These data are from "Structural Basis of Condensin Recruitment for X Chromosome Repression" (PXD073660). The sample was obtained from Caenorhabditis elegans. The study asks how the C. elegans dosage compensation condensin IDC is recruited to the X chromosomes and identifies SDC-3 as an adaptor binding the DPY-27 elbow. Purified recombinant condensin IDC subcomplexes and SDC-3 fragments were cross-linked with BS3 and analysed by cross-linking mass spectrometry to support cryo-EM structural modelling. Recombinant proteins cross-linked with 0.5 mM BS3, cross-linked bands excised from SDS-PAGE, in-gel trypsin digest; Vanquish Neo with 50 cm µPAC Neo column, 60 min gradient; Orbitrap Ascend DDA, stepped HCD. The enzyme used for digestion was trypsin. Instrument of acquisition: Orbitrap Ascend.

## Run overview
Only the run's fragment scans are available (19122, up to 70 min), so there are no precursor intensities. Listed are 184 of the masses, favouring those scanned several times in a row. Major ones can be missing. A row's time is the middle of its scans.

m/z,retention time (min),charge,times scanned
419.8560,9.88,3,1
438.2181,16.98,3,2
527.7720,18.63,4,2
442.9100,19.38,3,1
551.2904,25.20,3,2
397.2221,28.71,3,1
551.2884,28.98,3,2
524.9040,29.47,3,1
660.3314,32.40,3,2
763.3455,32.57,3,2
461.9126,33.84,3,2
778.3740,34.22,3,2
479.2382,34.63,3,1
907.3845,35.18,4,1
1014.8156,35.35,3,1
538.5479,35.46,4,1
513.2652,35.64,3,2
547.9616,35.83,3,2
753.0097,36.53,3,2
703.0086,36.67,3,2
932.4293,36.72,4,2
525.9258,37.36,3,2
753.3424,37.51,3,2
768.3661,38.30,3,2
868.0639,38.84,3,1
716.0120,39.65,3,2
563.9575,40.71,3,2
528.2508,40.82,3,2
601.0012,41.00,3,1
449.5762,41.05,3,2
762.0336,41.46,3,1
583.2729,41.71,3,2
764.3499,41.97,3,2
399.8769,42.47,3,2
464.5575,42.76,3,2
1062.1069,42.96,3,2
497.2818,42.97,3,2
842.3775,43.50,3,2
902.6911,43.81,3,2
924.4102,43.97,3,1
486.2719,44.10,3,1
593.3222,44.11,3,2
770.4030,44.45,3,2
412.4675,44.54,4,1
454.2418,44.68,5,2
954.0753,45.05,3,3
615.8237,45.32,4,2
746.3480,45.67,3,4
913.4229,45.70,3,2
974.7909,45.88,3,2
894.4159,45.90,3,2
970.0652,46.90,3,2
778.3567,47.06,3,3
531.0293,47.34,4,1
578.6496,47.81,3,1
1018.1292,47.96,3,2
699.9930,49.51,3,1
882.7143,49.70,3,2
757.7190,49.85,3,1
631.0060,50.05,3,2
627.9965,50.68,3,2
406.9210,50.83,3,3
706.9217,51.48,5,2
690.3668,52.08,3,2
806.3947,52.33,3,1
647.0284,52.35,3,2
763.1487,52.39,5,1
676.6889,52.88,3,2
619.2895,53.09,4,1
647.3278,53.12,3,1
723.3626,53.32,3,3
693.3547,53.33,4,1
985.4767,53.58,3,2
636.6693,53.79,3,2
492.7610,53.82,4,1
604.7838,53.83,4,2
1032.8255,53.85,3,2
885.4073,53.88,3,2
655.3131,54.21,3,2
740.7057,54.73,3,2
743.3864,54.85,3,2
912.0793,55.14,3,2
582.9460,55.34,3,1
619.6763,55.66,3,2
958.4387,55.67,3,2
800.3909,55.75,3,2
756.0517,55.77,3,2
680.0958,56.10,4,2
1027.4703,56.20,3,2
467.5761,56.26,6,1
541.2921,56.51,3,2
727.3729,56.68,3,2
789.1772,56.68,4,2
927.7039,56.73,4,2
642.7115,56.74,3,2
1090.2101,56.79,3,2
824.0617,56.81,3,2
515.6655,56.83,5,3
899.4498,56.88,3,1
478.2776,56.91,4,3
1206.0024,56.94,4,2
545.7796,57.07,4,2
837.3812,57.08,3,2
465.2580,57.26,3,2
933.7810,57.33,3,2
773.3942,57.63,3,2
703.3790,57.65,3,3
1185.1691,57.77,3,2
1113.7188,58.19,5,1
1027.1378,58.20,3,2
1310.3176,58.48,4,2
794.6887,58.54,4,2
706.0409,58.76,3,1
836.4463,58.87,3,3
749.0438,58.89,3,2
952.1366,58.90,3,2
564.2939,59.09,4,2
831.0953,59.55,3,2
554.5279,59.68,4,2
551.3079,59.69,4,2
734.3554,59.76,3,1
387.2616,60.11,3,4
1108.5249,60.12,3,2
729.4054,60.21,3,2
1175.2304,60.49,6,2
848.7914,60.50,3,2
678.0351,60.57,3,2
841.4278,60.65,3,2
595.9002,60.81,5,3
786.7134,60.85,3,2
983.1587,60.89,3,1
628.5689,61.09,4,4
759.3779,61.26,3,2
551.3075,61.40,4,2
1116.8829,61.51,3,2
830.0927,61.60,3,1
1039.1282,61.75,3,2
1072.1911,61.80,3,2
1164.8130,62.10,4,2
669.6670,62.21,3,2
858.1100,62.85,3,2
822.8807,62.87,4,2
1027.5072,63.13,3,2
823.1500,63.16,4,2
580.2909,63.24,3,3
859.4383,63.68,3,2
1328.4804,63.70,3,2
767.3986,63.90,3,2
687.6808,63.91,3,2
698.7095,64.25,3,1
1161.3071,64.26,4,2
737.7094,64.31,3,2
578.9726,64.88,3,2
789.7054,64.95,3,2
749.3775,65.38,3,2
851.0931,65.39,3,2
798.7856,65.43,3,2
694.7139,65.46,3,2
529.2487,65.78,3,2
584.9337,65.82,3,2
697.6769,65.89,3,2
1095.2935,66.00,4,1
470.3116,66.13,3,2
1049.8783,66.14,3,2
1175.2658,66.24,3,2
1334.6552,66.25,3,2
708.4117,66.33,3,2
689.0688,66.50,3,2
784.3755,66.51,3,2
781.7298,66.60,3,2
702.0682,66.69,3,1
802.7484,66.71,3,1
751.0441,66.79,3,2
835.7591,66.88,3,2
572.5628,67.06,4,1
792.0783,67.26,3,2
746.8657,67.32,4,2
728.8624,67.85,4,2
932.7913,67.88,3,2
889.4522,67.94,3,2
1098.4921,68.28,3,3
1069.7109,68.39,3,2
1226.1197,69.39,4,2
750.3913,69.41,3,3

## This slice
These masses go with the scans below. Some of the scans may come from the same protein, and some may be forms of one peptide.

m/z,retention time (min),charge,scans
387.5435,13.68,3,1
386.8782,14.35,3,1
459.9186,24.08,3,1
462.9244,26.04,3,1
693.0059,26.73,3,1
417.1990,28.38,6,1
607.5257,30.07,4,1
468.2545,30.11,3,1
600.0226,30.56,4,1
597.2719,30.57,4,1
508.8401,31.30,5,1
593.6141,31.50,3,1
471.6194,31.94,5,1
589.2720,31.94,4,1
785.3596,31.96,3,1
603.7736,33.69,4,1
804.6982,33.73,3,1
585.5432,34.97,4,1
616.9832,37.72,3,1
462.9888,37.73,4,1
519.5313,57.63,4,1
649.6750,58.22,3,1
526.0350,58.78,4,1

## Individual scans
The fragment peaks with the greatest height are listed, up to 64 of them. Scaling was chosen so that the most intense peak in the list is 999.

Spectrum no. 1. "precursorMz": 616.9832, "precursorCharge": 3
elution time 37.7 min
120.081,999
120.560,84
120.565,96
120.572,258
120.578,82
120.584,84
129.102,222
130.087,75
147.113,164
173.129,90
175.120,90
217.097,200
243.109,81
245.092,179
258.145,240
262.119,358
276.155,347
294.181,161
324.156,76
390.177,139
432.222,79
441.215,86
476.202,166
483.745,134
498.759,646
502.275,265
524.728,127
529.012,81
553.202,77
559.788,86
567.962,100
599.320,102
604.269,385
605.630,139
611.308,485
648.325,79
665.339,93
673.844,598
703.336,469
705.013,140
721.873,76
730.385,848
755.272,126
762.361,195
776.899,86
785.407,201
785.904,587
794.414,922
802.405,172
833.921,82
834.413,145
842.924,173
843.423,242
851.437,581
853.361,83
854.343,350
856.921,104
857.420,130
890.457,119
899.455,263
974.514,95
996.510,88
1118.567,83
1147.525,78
Marked peaks: 147.11 y1, 276.16 y2, 648.33 y5, 762.36 y6, 890.46 y7, 502.28 y8^2+, 1118.57 y9, 559.79 y9^2+, 673.84 y11^2+, 730.39 y12^2+, 794.41 y13^2+, 851.44 y14^2+, 567.96 y14^3+, 262.12 b2, 390.18 b3, 129.10 y1-18, 130.09 y1-17, 258.15 y2-18, 721.87 y12-17^2+, 785.41 y13-18^2+, 785.90 y13-17^2+, 245.09 b2-17, 611.31 parent-17^3+, 243.11 internal NQ, 120.08 Imm-F
ID: FNQLDLDLKNKEDEK, probability 99%
Protein: Mitotic chromosome and X-chromosome-associated protein mix-1 (mix-1, Q09591)

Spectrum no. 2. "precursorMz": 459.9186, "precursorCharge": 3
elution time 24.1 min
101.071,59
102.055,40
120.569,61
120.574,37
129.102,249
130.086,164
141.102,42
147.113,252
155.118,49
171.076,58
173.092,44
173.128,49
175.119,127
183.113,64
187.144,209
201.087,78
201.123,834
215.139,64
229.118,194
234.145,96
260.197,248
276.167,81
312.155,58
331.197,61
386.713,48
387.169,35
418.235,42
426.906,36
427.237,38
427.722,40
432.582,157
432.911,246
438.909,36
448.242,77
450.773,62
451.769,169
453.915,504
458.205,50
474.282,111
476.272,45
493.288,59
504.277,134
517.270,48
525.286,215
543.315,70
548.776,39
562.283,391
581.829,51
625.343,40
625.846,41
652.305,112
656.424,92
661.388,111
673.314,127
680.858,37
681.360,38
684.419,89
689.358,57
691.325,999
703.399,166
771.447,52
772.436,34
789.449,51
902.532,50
Marked peaks: 147.11 y1, 476.27 y4, 661.39 y5, 331.20 y5^2+, 789.45 y6, 902.53 y7, 451.77 y7^2+, 525.29 y8^2+, 581.83 y9^2+, 625.34 y10^2+, 129.10 y1-18, 130.09 y1-17, 386.71 y6-17^2+, 493.29 y8-64^2+, 312.16 b3-17, 458.21 b4-18, 101.07 a1, 453.92 parent-18^3+, 102.06 Imm-E, 625.85 y10^2+ M+1
ID: QSIM(ox)LQK(cam)ETVK, probability 90%
Protein: Mitotic chromosome and X-chromosome-associated protein mix-1 (mix-1, Q09591)

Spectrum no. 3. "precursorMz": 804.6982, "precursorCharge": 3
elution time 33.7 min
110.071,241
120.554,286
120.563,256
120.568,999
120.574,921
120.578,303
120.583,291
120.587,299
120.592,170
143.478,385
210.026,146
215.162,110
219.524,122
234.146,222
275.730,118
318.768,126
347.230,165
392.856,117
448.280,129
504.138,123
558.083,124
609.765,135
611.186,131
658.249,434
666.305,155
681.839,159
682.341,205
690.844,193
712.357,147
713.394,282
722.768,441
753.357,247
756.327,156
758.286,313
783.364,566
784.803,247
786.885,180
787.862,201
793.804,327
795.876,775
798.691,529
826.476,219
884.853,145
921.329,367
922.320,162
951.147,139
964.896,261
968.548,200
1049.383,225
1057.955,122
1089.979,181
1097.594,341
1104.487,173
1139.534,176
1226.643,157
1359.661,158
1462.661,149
Marked peaks: 234.15 y2, 347.23 y3, 713.39 y7, 826.48 y8, 968.55 y10, 1097.59 y11, 1226.64 y12, 682.34 y13^2+, 921.33 b7, 1049.38 b8, 658.25 b10^2+, 722.77 b11^2+, 758.29 b12^2+, 793.80 b13^2+, 964.90 b17^2+, 1089.98 b19^2+, 784.80 b13-18^2+, 884.85 b15-18^2+, 783.36 parent-64^3+, 798.69 parent-18^3+, 110.07 Imm-H
ID: (ac)-M(ox)EESRDDQHEEAALSAAHLSK, probability 70%
Protein: Mitotic chromosome and X-chromosome-associated protein mix-1 (mix-1, Q09591), if the peptide is right

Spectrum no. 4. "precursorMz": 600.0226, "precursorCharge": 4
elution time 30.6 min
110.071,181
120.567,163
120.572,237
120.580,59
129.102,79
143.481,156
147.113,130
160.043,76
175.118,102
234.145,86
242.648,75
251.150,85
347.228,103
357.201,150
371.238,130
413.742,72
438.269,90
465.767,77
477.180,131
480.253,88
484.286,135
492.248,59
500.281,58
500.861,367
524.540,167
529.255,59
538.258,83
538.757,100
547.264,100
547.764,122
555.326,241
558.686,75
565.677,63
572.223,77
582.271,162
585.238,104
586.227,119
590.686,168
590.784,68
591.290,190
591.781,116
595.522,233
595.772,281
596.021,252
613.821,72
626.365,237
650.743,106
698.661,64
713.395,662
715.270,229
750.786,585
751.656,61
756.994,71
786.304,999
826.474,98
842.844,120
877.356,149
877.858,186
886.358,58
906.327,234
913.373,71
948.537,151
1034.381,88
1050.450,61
Marked peaks: 147.11 y1, 234.15 y2, 347.23 y3, 484.29 y4, 242.65 y4^2+, 555.33 y5, 626.37 y6, 713.40 y7, 357.20 y7^2+, 826.47 y8, 413.74 y8^2+, 613.82 y12^2+, 698.66 y19^3+, 906.33 b7, 1034.38 b8, 586.23 b9^2+, 650.74 b10^2+, 715.27 b11^2+, 477.18 b11^3+, 750.79 b12^2+, 500.86 b12^3+, 786.30 b13^2+, 524.54 b13^3+, 842.84 b14^2+, 886.36 b15^2+, 129.10 y1-18, 877.36 b15-18^2+, 877.86 b15-17^2+, 913.37 b16-17^2+, 595.52 parent-18^4+, 595.77 parent-17^4+, 251.15 internal HL, 110.07 Imm-H, 596.02 parent-17^4+ M+1
ID: (carb)-MEESRDDQHEEAALSAAHLSK, probability 80%
Protein: Mitotic chromosome and X-chromosome-associated protein mix-1 (mix-1, Q09591), if the peptide is right

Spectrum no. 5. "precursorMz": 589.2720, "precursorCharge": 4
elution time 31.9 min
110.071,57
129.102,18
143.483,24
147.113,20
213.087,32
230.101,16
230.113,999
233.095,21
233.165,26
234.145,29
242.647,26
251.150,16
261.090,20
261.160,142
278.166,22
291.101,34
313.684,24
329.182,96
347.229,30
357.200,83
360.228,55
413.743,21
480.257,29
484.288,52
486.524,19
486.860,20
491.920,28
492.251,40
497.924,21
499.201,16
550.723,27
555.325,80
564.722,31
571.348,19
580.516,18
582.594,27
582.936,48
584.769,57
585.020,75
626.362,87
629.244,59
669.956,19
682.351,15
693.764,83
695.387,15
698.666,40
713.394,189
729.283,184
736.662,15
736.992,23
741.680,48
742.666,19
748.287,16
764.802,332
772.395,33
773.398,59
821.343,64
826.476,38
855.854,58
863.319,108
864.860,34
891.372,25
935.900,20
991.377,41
Marked peaks: 147.11 y1, 234.15 y2, 347.23 y3, 484.29 y4, 242.65 y4^2+, 555.33 y5, 278.17 y5^2+, 626.36 y6, 313.68 y6^2+, 713.39 y7, 357.20 y7^2+, 826.48 y8, 413.74 y8^2+, 682.35 y13^2+, 497.92 y14^3+, 698.67 y19^3+, 741.68 y20^3+, 261.09 b2, 748.29 b6, 863.32 b7, 991.38 b8, 564.72 b9^2+, 629.24 b10^2+, 693.76 b11^2+, 729.28 b12^2+, 486.52 b12^3+, 764.80 b13^2+, 821.34 b14^2+, 864.86 b15^2+, 935.90 b17^2+, 669.96 b18^3+, 736.66 b20^3+, 129.10 y1-18, 695.39 y7-18, 855.85 b15-18^2+, 891.37 b16-18^2+, 233.10 a2, 584.77 parent-18^4+, 585.02 parent-17^4+, 230.11 internal SAA, 251.15 internal HL, 110.07 Imm-H, 486.86 b12^3+ M+1, 736.99 b20^3+ M+1
ID: MEESRDDQHEEAALSAAHLSK, probability 99%
Protein: Mitotic chromosome and X-chromosome-associated protein mix-1 (mix-1, Q09591)

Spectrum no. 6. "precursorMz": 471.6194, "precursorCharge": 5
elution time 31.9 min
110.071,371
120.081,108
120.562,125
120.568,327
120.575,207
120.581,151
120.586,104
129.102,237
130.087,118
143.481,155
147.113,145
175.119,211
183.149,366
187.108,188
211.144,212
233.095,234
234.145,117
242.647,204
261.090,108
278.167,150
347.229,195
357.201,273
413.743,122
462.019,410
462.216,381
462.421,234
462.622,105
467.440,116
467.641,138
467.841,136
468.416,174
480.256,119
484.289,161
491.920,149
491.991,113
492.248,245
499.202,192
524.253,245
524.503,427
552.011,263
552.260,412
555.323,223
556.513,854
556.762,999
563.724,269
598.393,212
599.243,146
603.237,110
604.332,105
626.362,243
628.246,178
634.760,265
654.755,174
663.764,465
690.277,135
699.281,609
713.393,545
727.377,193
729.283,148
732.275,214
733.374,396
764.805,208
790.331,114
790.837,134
Same neutral mass as scan 5, in a different charge state and at about the same time. Shared peaks include that scan's y4, y4^2+, y5, y5^2+, y6, y7, y7^2+ and y8^2+.
Marked peaks: 147.11 y1, 234.15 y2, 347.23 y3, 484.29 y4, 242.65 y4^2+, 555.32 y5, 278.17 y5^2+, 626.36 y6, 713.39 y7, 357.20 y7^2+, 413.74 y8^2+, 261.09 b2, 729.28 b12^2+, 764.81 b13^2+, 129.10 y1-18, 130.09 y1-17, 233.10 a2, 110.07 Imm-H
ID: MEESRDDQHEEAALSAAHLSK, probability 99%
Protein: Mitotic chromosome and X-chromosome-associated protein mix-1 (mix-1, Q09591)

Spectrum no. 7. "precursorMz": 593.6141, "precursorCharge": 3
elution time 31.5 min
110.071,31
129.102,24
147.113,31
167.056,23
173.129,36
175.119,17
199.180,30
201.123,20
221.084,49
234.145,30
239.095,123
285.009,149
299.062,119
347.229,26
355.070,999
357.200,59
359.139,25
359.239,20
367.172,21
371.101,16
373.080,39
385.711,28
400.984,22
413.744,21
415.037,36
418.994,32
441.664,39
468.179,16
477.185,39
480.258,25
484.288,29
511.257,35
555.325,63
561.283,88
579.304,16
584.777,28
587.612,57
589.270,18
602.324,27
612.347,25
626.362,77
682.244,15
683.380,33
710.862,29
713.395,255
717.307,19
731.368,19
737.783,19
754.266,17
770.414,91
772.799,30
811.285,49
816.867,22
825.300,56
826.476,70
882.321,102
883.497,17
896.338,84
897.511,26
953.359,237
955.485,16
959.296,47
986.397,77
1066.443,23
Marked peaks: 147.11 y1, 234.15 y2, 347.23 y3, 484.29 y4, 555.33 y5, 626.36 y6, 713.40 y7, 357.20 y7^2+, 826.48 y8, 413.74 y8^2+, 897.51 y9, 710.86 y13^2+, 682.24 b5, 811.29 b6, 882.32 b7, 441.66 b7^2+, 953.36 b8, 477.19 b8^2+, 1066.44 b9, 816.87 b15^2+, 129.10 y1-18, 468.18 b8-18^2+, 587.61 parent-18^3+, 367.17 internal SAAH, 110.07 Imm-H
ID: DDQH(cam)EEAALSAAHLSK, probability 50%; else DDQHE(cam)EAALSAAHLSK, probability 20%
Localization is not certain.
Protein: Mitotic chromosome and X-chromosome-associated protein mix-1 (mix-1, Q09591), if the peptide is right

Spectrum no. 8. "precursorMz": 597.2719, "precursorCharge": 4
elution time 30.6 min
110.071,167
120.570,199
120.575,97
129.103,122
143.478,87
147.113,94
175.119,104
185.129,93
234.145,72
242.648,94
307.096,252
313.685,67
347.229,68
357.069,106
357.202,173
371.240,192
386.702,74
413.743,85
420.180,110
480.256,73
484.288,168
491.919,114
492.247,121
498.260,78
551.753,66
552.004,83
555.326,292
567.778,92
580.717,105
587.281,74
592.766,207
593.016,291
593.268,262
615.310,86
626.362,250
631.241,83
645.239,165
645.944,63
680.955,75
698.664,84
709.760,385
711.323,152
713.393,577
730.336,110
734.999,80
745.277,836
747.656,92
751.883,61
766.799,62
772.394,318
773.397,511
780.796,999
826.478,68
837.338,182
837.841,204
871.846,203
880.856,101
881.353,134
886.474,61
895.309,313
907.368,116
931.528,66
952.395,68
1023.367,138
Compared with scan 6, the neutral mass is about 32.00 Da heavier. Shared peaks include scan 6's y3, y4, y4^2+, y5, y6, y7, y7^2+ and y8^2+. Shifted by that mass, divided by the ion's charge: that scan's b12^2+ to 745.28, b13^2+ to 780.80.
Marked peaks: 147.11 y1, 234.15 y2, 347.23 y3, 484.29 y4, 242.65 y4^2+, 555.33 y5, 626.36 y6, 313.69 y6^2+, 713.39 y7, 357.20 y7^2+, 826.48 y8, 413.74 y8^2+, 698.66 y19^3+, 895.31 b7, 1023.37 b8, 580.72 b9^2+, 645.24 b10^2+, 709.76 b11^2+, 745.28 b12^2+, 780.80 b13^2+, 837.34 b14^2+, 880.86 b15^2+, 129.10 y1-18, 871.85 b15-18^2+, 907.37 b16-18^2+, 592.77 parent-18^4+, 593.02 parent-17^4+, 185.13 internal AL, 110.07 Imm-H, 593.27 parent-17^4+ M+1, 837.84 b14^2+ M+1, 881.35 b15^2+ M+1
ID: M(diox)EESRDDQHEEAALSAAHLSK, probability 85%
Protein: Mitotic chromosome and X-chromosome-associated protein mix-1 (mix-1, Q09591)

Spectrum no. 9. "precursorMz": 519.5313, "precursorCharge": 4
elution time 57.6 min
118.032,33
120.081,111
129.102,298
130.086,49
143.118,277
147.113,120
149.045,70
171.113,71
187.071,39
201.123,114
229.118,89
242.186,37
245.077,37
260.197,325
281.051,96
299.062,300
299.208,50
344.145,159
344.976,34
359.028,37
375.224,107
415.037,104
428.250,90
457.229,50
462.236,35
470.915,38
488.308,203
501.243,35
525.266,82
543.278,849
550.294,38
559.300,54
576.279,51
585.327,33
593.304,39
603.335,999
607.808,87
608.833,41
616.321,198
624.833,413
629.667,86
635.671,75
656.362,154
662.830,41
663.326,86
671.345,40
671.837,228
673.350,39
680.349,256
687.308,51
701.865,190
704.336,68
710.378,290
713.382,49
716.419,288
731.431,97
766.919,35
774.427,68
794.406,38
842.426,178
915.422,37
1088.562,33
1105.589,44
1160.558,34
Marked peaks: 147.11 y1, 260.20 y2, 375.22 y3, 488.31 y4, 603.34 y5, 716.42 y6, 1105.59 y9, 710.38 y12^2+, 766.92 y13^2+, 299.21 b3, 428.25 b4, 543.28 b5, 656.36 b6, 713.38 b7, 842.43 b8, 559.30 b10^2+, 616.32 b11^2+, 680.35 b12^2+, 794.41 b14^2+, 129.10 y1-18, 130.09 y1-17, 242.19 y2-18, 585.33 y5-18, 1088.56 y9-17, 608.83 y10-17^2+, 673.35 y11-17^2+, 701.87 y12-17^2+, 525.27 b5-18, 550.29 b10-18^2+, 607.81 b11-17^2+, 671.35 b12-18^2+, 671.84 b12-17^2+, 143.12 internal GI-28, 171.11 internal GI, 187.07 internal GE, 201.12 internal DL-28, 229.12 internal DL, 245.08 internal ED, 344.15 internal DLD, 457.23 internal LDLD, 462.24 internal GEKF, 120.08 Imm-F
ID: KGIEDLGEKFNQLDLDLK, probability 99%
Protein: Mitotic chromosome and X-chromosome-associated protein mix-1 (mix-1, Q09591)

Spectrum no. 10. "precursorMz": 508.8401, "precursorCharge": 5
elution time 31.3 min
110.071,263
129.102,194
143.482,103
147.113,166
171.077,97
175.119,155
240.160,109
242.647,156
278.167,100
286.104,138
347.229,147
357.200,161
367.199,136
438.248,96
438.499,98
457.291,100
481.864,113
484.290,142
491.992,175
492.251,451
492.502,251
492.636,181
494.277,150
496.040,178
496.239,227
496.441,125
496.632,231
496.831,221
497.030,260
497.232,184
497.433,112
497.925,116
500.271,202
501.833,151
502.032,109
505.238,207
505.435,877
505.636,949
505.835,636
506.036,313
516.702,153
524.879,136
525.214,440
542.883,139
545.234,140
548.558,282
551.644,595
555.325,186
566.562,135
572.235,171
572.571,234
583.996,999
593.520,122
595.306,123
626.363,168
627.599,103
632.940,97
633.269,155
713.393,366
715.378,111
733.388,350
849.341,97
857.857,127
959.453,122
Marked peaks: 147.11 y1, 347.23 y3, 484.29 y4, 242.65 y4^2+, 555.33 y5, 278.17 y5^2+, 626.36 y6, 713.39 y7, 357.20 y7^2+, 497.93 y14^3+, 525.21 b8^2+, 481.86 b11^3+, 524.88 b12^3+, 548.56 b13^3+, 857.86 b14^2+, 572.24 b14^3+, 129.10 y1-18, 516.70 b8-17^2+, 849.34 b14-17^2+, 496.04 parent-64^5+, 505.24 parent-18^5+, 505.44 parent-17^5+, 110.07 Imm-H, 496.24 parent-64^5+ M+1, 496.44 parent-64^5+ M+2, 505.64 parent-17^5+ M+1, 505.84 parent-17^5+ M+2, 506.04 parent-17^5+ M+3, 572.57 b14^3+ M+1
ID: (ac)-KM(ox)EESRDDQHEEAALSAAHLSK, probability 45%; else K(ac)M(ox)EESRDDQHEEAALSAAHLSK, probability 5%
Localization is not certain.
Protein: Mitotic chromosome and X-chromosome-associated protein mix-1 (mix-1, Q09591), if the peptide is right

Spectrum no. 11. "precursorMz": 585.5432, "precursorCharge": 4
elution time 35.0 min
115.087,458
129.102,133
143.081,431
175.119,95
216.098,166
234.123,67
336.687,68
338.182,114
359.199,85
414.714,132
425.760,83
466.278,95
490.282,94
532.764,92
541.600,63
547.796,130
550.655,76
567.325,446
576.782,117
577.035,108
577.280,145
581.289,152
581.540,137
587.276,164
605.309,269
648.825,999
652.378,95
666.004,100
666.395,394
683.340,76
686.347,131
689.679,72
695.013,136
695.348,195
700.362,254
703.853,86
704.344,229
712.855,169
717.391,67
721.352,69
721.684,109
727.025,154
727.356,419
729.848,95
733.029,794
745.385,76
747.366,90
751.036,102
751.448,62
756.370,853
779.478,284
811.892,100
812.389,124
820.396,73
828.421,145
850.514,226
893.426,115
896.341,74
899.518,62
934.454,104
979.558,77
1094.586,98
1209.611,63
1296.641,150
Marked peaks: 175.12 y1, 338.18 y2, 466.28 y3, 567.33 y4, 666.40 y5, 779.48 y6, 850.51 y7, 425.76 y7^2+, 979.56 y8, 490.28 y8^2+, 1094.59 y9, 547.80 y9^2+, 1209.61 y10, 605.31 y10^2+, 1296.64 y11, 648.83 y11^2+, 712.86 y12^2+, 756.37 y13^2+, 820.40 y14^2+, 934.45 y16^2+, 666.00 y17^3+, 695.01 y18^3+, 733.03 y19^3+, 143.08 b2, 587.28 b6, 700.36 b7, 828.42 b8, 414.71 b8^2+, 703.85 y12-18^2+, 704.34 y12-17^2+, 747.37 y13-18^2+, 811.89 y14-17^2+, 683.34 b7-17, 115.09 a2, 581.29 parent-17^4+, 216.10 internal QS, 581.54 parent-17^4+ M+1, 695.35 y18^3+ M+1, 812.39 y14-17^2+ M+1
ID: AANSKDIQSQSDDEALVTKYR, probability 99%
Protein: Mitotic chromosome and X-chromosome-associated protein mix-1 (mix-1, Q09591)

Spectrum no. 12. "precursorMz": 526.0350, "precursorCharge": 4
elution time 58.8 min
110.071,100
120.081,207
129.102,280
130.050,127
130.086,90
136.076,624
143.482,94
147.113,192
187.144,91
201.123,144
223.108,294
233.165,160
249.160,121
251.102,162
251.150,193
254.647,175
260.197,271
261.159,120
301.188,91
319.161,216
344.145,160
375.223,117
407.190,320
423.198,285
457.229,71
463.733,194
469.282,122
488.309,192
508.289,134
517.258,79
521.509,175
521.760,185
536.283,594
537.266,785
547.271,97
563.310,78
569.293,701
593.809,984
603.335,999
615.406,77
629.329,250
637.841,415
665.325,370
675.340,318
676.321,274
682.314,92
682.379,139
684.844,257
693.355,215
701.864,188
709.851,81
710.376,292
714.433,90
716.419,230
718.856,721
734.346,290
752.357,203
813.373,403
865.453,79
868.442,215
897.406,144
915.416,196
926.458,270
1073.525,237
Compared with scan 9, this peptide measures about 26.01 Da heavier. Shared peaks include scan 9's y1, y2, y3, y4, y5, y6 and y12^2+. Shifted by that mass, divided by the ion's charge: that scan's b5 to 569.29, b6 to 682.38, b8 to 868.44, b11^2+ to 629.33, b12^2+ to 693.36.
Marked peaks: 147.11 y1, 260.20 y2, 375.22 y3, 488.31 y4, 603.34 y5, 716.42 y6, 710.38 y12^2+, 569.29 b5, 682.38 b6, 868.44 b8, 629.33 b11^2+, 693.36 b12^2+, 129.10 y1-18, 130.09 y1-17, 701.86 y12-17^2+, 684.84 b12-17^2+, 344.15 internal DLD, 457.23 internal LDLD, 120.08 Imm-F
ID: (+26)-KGIEDLGEKFNQLDLDLK, probability 60%
Protein: Mitotic chromosome and X-chromosome-associated protein mix-1 (mix-1, Q09591), if the peptide is right

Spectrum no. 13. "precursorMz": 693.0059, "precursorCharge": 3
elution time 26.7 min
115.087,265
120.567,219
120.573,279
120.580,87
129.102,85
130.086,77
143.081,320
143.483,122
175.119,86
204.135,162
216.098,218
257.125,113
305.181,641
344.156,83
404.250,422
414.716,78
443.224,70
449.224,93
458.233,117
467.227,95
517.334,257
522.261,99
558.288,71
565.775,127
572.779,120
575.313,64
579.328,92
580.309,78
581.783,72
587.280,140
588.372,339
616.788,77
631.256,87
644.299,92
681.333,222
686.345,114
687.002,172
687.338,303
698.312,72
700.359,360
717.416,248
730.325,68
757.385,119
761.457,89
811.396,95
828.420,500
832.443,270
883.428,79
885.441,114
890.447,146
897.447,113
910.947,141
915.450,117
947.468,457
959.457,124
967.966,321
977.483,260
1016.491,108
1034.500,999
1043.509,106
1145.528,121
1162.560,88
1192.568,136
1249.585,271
Marked peaks: -
ID: unassigned

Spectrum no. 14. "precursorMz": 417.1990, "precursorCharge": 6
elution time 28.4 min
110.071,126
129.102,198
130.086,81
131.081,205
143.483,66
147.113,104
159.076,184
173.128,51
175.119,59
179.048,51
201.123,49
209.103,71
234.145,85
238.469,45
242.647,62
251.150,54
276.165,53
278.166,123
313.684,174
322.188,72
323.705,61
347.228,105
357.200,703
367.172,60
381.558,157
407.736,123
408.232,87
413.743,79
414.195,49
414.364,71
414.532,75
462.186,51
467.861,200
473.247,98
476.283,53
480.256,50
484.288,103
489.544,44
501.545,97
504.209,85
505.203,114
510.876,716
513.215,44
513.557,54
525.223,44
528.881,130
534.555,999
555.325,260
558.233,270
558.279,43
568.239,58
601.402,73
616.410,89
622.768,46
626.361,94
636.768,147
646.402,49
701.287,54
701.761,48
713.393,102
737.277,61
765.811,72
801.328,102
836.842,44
Relative to scan 6, this peptide measures about 144.09 Da heavier. Recurring here: that scan's y4, y4^2+, y5, y5^2+, y6, y7, y7^2+ and y8^2+. Shifted by that mass, divided by the ion's charge: that scan's b12^2+ to 801.33 (b13^2+ here), b13^2+ to 836.84 (b14^2+ here).
Marked peaks: 147.11 y1, 234.15 y2, 347.23 y3, 484.29 y4, 242.65 y4^2+, 555.33 y5, 278.17 y5^2+, 626.36 y6, 313.68 y6^2+, 713.39 y7, 357.20 y7^2+, 238.47 y7^3+, 413.74 y8^2+, 276.17 y8^3+, 504.21 b8^2+, 568.24 b9^2+, 636.77 b10^2+, 701.29 b11^2+, 467.86 b11^3+, 765.81 b12^2+, 510.88 b12^3+, 801.33 b13^2+, 534.56 b13^3+, 836.84 b14^2+, 558.23 b14^3+, 129.10 y1-18, 130.09 y1-17, 414.20 parent-18^6+, 414.36 parent-17^6+, 131.08 internal SA-28, 159.08 internal SA, 173.13 internal LS-28, 201.12 internal LS, 209.10 internal AH, 251.15 internal HL, 322.19 internal AHL, 367.17 internal SAAH, 110.07 Imm-H, 414.53 parent-17^6+ M+1
ID: KM(ox)EESRDDQHEEAALSAAHLSK, probability 99%
Protein: Mitotic chromosome and X-chromosome-associated protein mix-1 (mix-1, Q09591)

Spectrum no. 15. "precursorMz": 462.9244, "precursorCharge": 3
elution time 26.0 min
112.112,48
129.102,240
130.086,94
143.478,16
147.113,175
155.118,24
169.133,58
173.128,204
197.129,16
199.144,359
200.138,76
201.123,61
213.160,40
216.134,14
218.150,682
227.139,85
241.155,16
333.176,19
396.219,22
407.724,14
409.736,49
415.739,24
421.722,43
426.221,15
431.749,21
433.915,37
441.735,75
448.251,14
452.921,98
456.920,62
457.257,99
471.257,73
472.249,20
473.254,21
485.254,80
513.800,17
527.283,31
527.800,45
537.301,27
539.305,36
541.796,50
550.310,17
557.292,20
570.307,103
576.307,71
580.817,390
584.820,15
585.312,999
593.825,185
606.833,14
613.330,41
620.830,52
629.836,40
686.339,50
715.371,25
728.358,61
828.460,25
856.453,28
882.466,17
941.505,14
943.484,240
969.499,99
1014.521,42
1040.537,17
Marked peaks: 147.11 y1, 218.15 y2, 333.18 y3, 415.74 y7^2+, 473.25 y8^2+, 537.30 y9^2+, 580.82 y10^2+, 227.14 b2, 557.29 b5, 421.72 b7^2+, 941.51 b8, 471.26 b8^2+, 527.80 b9^2+, 585.31 b10^2+, 620.83 b11^2+, 129.10 y1-18, 130.09 y1-17, 200.14 y2-18, 201.12 y2-17, 576.31 b10-18^2+, 199.14 a2, 456.92 parent-18^3+, 213.16 internal VL, 216.13 internal SK, 457.26 parent-18^3+ M+1
ID: (+26)-SLSKDREVLDAK, probability 85%
Protein: Mitotic chromosome and X-chromosome-associated protein mix-1 (mix-1, Q09591)

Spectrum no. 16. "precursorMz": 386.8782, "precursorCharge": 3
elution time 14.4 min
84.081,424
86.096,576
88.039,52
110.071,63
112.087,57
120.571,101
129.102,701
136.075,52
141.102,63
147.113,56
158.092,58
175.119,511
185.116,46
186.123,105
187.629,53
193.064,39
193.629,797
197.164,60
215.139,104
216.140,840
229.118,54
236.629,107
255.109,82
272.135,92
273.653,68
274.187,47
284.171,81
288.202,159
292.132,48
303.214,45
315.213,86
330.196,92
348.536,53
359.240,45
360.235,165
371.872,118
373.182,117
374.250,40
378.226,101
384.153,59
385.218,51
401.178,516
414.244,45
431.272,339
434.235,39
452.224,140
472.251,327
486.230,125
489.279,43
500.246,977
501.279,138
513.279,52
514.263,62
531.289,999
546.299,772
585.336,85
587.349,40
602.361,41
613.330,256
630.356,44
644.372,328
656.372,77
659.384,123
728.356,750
Marked peaks: 175.12 y1, 360.24 y2, 431.27 y3, 216.14 y3^2+, 546.30 y4, 273.65 y4^2+, 659.38 y5, 330.20 y5^2+, 348.54 y8^3+, 272.14 b2, 401.18 b3, 500.25 b4, 613.33 b5, 728.36 b6, 158.09 y1-17, 414.24 y3-17, 255.11 b2-17, 384.15 b3-17, 88.04 a1, 373.18 a3, 472.25 a4, 585.34 a5, 229.12 internal EV, 385.22 internal REV, 86.10 Imm-L/I, 112.09 Imm-R-17
ID: DREVLDAK(cam)R, probability 75%
Protein: Mitotic chromosome and X-chromosome-associated protein mix-1 (mix-1, Q09591), if the peptide is right

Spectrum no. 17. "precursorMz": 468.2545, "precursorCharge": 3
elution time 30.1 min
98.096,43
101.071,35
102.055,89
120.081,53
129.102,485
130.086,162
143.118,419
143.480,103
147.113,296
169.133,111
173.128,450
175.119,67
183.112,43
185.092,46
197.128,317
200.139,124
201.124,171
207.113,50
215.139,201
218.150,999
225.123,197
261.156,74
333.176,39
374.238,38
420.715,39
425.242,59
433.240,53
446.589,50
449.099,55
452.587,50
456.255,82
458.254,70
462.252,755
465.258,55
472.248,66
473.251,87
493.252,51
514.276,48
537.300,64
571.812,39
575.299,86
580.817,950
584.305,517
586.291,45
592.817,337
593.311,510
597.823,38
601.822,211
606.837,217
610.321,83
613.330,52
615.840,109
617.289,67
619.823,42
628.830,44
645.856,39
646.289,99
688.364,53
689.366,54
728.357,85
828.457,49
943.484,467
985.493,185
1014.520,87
Relative to scan 15, this peptide measures about 15.99 Da heavier. Recurring here: scan 15's y1, y2, y3, y8^2+, y9^2+ and y10^2+. Shifted by that mass, divided by the ion's charge: scan 15's b10^2+ to 593.31, b11^2+ to 628.83.
Marked peaks: 147.11 y1, 218.15 y2, 333.18 y3, 473.25 y8^2+, 537.30 y9^2+, 580.82 y10^2+, 425.24 y11^3+, 458.25 b4, 593.31 b10^2+, 628.83 b11^2+, 129.10 y1-18, 130.09 y1-17, 200.14 y2-18, 201.12 y2-17, 571.81 y10-18^2+, 225.12 b2-18, 420.72 b7-18^2+, 584.31 b10-18^2+, 619.82 b11-18^2+, 102.06 a1, 215.14 a2, 462.25 parent-18^3+
ID: (ac)-SLSKDREVLDAK, probability 85%
Protein: Mitotic chromosome and X-chromosome-associated protein mix-1 (mix-1, Q09591)

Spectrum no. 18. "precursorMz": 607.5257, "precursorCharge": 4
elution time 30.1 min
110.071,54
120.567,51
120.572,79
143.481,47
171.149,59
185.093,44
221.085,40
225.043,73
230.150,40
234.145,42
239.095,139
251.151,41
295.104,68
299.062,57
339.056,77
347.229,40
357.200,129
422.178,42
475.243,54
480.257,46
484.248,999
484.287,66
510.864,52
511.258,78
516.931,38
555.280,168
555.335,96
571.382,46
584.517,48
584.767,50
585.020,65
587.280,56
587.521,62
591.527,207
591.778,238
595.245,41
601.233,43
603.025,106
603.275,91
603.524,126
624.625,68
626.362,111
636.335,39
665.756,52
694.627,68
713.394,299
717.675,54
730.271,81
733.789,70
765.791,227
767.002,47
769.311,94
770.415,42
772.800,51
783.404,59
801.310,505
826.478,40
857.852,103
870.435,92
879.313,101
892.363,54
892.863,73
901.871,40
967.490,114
Marked peaks: 234.15 y2, 347.23 y3, 484.29 y4, 626.36 y6, 713.39 y7, 357.20 y7^2+, 826.48 y8, 516.93 y14^3+, 717.68 y19^3+, 879.31 b7, 601.23 b9^2+, 665.76 b10^2+, 730.27 b11^2+, 765.79 b12^2+, 510.86 b12^3+, 801.31 b13^2+, 857.85 b14^2+, 892.36 b15-18^2+, 892.86 b15-17^2+, 591.53 parent-64^4+, 603.03 parent-18^4+, 603.28 parent-17^4+, 251.15 internal HL, 110.07 Imm-H, 591.78 parent-64^4+ M+1, 603.52 parent-17^4+ M+1
ID: M(ox)EESRDDQH(cam)EEAALSAAHLSK, probability 50%; else (cam)-M(ox)EESRDDQHEEAALSAAHLSK, probability 10%
Localization is not certain.
Protein: Mitotic chromosome and X-chromosome-associated protein mix-1 (mix-1, Q09591), if the peptide is right

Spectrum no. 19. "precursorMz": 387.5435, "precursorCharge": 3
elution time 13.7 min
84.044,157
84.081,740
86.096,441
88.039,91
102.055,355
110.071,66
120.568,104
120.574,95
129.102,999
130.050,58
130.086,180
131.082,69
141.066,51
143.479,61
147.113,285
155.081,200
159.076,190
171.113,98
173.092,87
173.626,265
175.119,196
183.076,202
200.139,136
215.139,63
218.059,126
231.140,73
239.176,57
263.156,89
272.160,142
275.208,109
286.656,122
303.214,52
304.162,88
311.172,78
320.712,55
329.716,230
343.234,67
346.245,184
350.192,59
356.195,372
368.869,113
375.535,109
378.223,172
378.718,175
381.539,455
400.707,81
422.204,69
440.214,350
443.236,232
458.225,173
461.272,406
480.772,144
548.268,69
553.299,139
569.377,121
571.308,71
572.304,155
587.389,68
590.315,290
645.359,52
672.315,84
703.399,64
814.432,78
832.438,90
Marked peaks: 147.11 y1, 275.21 y2, 346.25 y3, 173.63 y3^2+, 461.27 y4, 231.14 y4^2+, 590.32 y5, 703.40 y6, 832.44 y7, 480.77 y8^2+, 130.05 b1, 458.23 b4, 571.31 b5, 129.10 y1-18, 130.09 y1-17, 572.30 y5-18, 286.66 y5-18^2+, 814.43 y7-18, 183.08 b2-18, 311.17 b3-18, 440.21 b4-18, 553.30 b5-18, 102.06 a1, 173.09 a2, 381.54 parent-18^3+, 200.14 internal AK, 84.04 Imm-E-18, 84.08 Imm-K-17, 86.10 Imm-L/I, 88.04 Imm-D
ID: (ac)-SAKEIEDAKK, probability 90%
Protein: Mitotic chromosome and X-chromosome-associated protein mix-1 (mix-1, Q09591)

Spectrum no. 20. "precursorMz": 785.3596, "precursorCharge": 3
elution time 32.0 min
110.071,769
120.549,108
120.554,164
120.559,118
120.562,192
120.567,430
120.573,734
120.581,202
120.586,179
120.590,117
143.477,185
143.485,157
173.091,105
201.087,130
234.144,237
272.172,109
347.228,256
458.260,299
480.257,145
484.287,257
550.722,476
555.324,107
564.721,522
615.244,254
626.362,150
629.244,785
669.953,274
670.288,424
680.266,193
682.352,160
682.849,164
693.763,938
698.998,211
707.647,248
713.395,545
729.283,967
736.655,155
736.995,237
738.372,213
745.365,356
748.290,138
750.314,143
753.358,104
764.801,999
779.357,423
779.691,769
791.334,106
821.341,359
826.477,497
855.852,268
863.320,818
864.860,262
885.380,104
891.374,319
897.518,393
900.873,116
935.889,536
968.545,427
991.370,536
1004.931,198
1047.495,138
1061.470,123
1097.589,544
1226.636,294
Same neutral mass as scan 5, in a different charge state and at about the same time. Recurring here: scan 5's y2, y3, y4, y5, y6, y7, y8 and y13^2+.
Marked peaks: 234.14 y2, 347.23 y3, 484.29 y4, 555.32 y5, 626.36 y6, 713.40 y7, 826.48 y8, 897.52 y9, 968.55 y10, 1097.59 y11, 1226.64 y12, 682.35 y13^2+, 1047.50 y19^2+, 748.29 b6, 863.32 b7, 991.37 b8, 564.72 b9^2+, 629.24 b10^2+, 693.76 b11^2+, 729.28 b12^2+, 764.80 b13^2+, 821.34 b14^2+, 864.86 b15^2+, 935.89 b17^2+, 855.85 b15-18^2+, 891.37 b16-18^2+, 779.36 parent-18^3+, 779.69 parent-17^3+, 173.09 internal EA-28, 201.09 internal EA, 110.07 Imm-H, 682.85 y13^2+ M+1
ID: MEESRDDQHEEAALSAAHLSK, probability 99%
Protein: Mitotic chromosome and X-chromosome-associated protein mix-1 (mix-1, Q09591)

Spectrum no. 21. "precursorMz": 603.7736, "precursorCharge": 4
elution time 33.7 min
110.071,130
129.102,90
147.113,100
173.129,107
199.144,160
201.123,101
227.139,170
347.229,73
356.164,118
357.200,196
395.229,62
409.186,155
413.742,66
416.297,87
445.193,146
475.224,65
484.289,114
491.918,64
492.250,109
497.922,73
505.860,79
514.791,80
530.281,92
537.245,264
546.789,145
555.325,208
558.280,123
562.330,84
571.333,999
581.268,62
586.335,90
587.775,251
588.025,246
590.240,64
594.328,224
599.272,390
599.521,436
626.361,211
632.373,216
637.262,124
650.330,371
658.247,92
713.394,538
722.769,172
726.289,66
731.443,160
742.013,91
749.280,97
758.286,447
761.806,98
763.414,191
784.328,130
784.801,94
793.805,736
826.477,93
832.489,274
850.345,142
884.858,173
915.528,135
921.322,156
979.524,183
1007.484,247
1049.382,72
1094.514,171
Against scan 6, the neutral mass is about 58.00 Da heavier. The peaks in common include scan 6's y1, y3, y4, y5, y6, y7, y7^2+ and y8^2+. Shifted by that mass, divided by the ion's charge: that scan's b12^2+ to 758.29, b13^2+ to 793.81.
Marked peaks: 147.11 y1, 347.23 y3, 484.29 y4, 555.33 y5, 626.36 y6, 713.39 y7, 357.20 y7^2+, 826.48 y8, 413.74 y8^2+, 497.92 y14^3+, 921.32 b7, 1049.38 b8, 658.25 b10^2+, 722.77 b11^2+, 758.29 b12^2+, 505.86 b12^3+, 793.81 b13^2+, 850.35 b14^2+, 129.10 y1-18, 749.28 b12-18^2+, 784.80 b13-18^2+, 884.86 b15-18^2+, 587.78 parent-64^4+, 599.27 parent-18^4+, 599.52 parent-17^4+, 173.13 internal LS-28, 201.12 internal LS, 110.07 Imm-H, 588.03 parent-64^4+ M+1
ID: (ac)-M(ox)EESRDDQHEEAALSAAHLSK, probability 75%
Protein: Mitotic chromosome and X-chromosome-associated protein mix-1 (mix-1, Q09591), if the peptide is right

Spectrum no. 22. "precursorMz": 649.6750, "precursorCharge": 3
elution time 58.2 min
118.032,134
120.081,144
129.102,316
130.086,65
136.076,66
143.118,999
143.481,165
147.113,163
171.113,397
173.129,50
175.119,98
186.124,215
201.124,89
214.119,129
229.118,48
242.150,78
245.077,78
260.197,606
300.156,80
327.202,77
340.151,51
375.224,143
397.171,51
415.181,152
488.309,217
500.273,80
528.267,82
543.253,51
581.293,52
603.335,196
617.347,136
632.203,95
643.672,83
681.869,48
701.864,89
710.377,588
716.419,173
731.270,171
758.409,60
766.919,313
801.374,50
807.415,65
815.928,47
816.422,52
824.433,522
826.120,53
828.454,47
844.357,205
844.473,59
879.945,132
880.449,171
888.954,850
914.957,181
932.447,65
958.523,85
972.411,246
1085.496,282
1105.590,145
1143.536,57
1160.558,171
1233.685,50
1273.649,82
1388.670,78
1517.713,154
Relative to scan 9, this peptide measures about 128.09 Da lighter. The peaks in common include that scan's y2, y3, y4, y5, y6, y9, y12^2+ and y13^2+. Moved by the same mass: scan 9's b3 to 171.11 (b2 here), b4 to 300.16 (b3 here), b5 to 415.18 (b4 here), b6 to 528.27 (b5 here).
Marked peaks: 147.11 y1, 260.20 y2, 375.22 y3, 488.31 y4, 603.34 y5, 716.42 y6, 844.47 y7, 958.52 y8, 1105.59 y9, 1233.69 y10, 617.35 y10^2+, 681.87 y11^2+, 710.38 y12^2+, 766.92 y13^2+, 824.43 y14^2+, 888.95 y15^2+, 171.11 b2, 300.16 b3, 415.18 b4, 528.27 b5, 129.10 y1-18, 130.09 y1-17, 701.86 y12-17^2+, 758.41 y13-17^2+, 815.93 y14-17^2+, 879.95 y15-18^2+, 880.45 y15-17^2+, 397.17 b4-18, 143.12 a2, 500.27 a5, 643.67 parent-18^3+, 201.12 internal DL-28, 229.12 internal DL, 242.15 internal QL, 245.08 internal ED, 120.08 Imm-F, 816.42 y14-17^2+ M+1
ID: GIEDLGEKFNQLDLDLK, probability 99%
Protein: Mitotic chromosome and X-chromosome-associated protein mix-1 (mix-1, Q09591)

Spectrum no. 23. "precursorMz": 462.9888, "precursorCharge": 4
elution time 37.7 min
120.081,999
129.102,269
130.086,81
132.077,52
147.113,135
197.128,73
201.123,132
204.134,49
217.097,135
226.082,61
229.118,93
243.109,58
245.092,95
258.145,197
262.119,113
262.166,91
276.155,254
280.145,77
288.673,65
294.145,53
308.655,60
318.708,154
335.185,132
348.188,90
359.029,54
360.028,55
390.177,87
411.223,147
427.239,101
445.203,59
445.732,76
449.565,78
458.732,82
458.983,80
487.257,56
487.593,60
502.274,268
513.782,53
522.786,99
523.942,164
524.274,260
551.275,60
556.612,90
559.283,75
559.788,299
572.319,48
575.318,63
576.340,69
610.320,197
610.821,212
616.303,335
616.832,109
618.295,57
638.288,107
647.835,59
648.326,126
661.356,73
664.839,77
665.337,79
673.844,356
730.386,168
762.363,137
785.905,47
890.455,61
Same neutral mass as scan 1, at another charge and at about the same time. Shared peaks include that scan's y2, y5, y6, y7, y8^2+, y9^2+, y11^2+ and y12^2+.
Marked peaks: 147.11 y1, 276.16 y2, 648.33 y5, 762.36 y6, 890.46 y7, 445.73 y7^2+, 502.27 y8^2+, 335.19 y8^3+, 559.79 y9^2+, 411.22 y10^3+, 673.84 y11^2+, 449.57 y11^3+, 730.39 y12^2+, 487.26 y12^3+, 262.12 b2, 390.18 b3, 129.10 y1-18, 130.09 y1-17, 258.15 y2-18, 551.28 y9-17^2+, 664.84 y11-18^2+, 785.91 y13-17^2+, 245.09 b2-17, 458.73 parent-17^4+, 201.12 internal LD-28, 229.12 internal LD, 243.11 internal NQ, 120.08 Imm-F, 458.98 parent-17^4+ M+1, 487.59 y12^3+ M+1, 665.34 y11-18^2+ M+1
ID: FNQLDLDLKNKEDEK, probability 99%
Protein: Mitotic chromosome and X-chromosome-associated protein mix-1 (mix-1, Q09591)

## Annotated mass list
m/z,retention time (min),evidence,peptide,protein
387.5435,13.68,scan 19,(ac)-SAKEIEDAKK,mix-1
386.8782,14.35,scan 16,DREVLDAK(cam)R (uncertain),"mix-1, if the peptide is right"
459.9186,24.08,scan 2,QSIM(ox)LQK(cam)ETVK,mix-1
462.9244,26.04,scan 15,(+26)-SLSKDREVLDAK,mix-1
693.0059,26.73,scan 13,unlabelled,-
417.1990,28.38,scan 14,KM(ox)EESRDDQHEEAALSAAHLSK,mix-1
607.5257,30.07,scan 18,M(ox)EESRDDQH(cam)EEAALSAAHLSK (only a guess),"mix-1, if the peptide is right"
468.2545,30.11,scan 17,(ac)-SLSKDREVLDAK,mix-1
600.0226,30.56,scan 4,(carb)-MEESRDDQHEEAALSAAHLSK (uncertain),"mix-1, if the peptide is right"
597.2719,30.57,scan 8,M(diox)EESRDDQHEEAALSAAHLSK,mix-1
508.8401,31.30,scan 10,(ac)-KM(ox)EESRDDQHEEAALSAAHLSK (only a guess),"mix-1, if the peptide is right"
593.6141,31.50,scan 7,DDQH(cam)EEAALSAAHLSK (only a guess),"mix-1, if the peptide is right"
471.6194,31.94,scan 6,MEESRDDQHEEAALSAAHLSK,mix-1
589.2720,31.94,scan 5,MEESRDDQHEEAALSAAHLSK,mix-1
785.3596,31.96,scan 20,MEESRDDQHEEAALSAAHLSK,mix-1
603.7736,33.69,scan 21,(ac)-M(ox)EESRDDQHEEAALSAAHLSK (uncertain),"mix-1, if the peptide is right"
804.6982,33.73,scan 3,(ac)-M(ox)EESRDDQHEEAALSAAHLSK (uncertain),"mix-1, if the peptide is right"
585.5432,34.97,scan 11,AANSKDIQSQSDDEALVTKYR,mix-1
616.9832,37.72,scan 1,FNQLDLDLKNKEDEK,mix-1
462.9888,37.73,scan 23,FNQLDLDLKNKEDEK,mix-1
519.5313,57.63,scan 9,KGIEDLGEKFNQLDLDLK,mix-1
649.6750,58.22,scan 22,GIEDLGEKFNQLDLDLK,mix-1
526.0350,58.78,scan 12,(+26)-KGIEDLGEKFNQLDLDLK (uncertain),"mix-1, if the peptide is right"

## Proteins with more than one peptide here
- Scans 1, 2, 5, 6, 8, 9, 11, 14, 15, 17, 19, 20, 22 and 23: 9 peptides of Mitotic chromosome and X-chromosome-associated protein mix-1 (mix-1, Q09591). These scans cover residues 250-282, 284-316, 336-347 and 356-376 of its 1244 residues. Scans 3, 4, 7, 10, 12, 16, 18 and 21 may belong here too.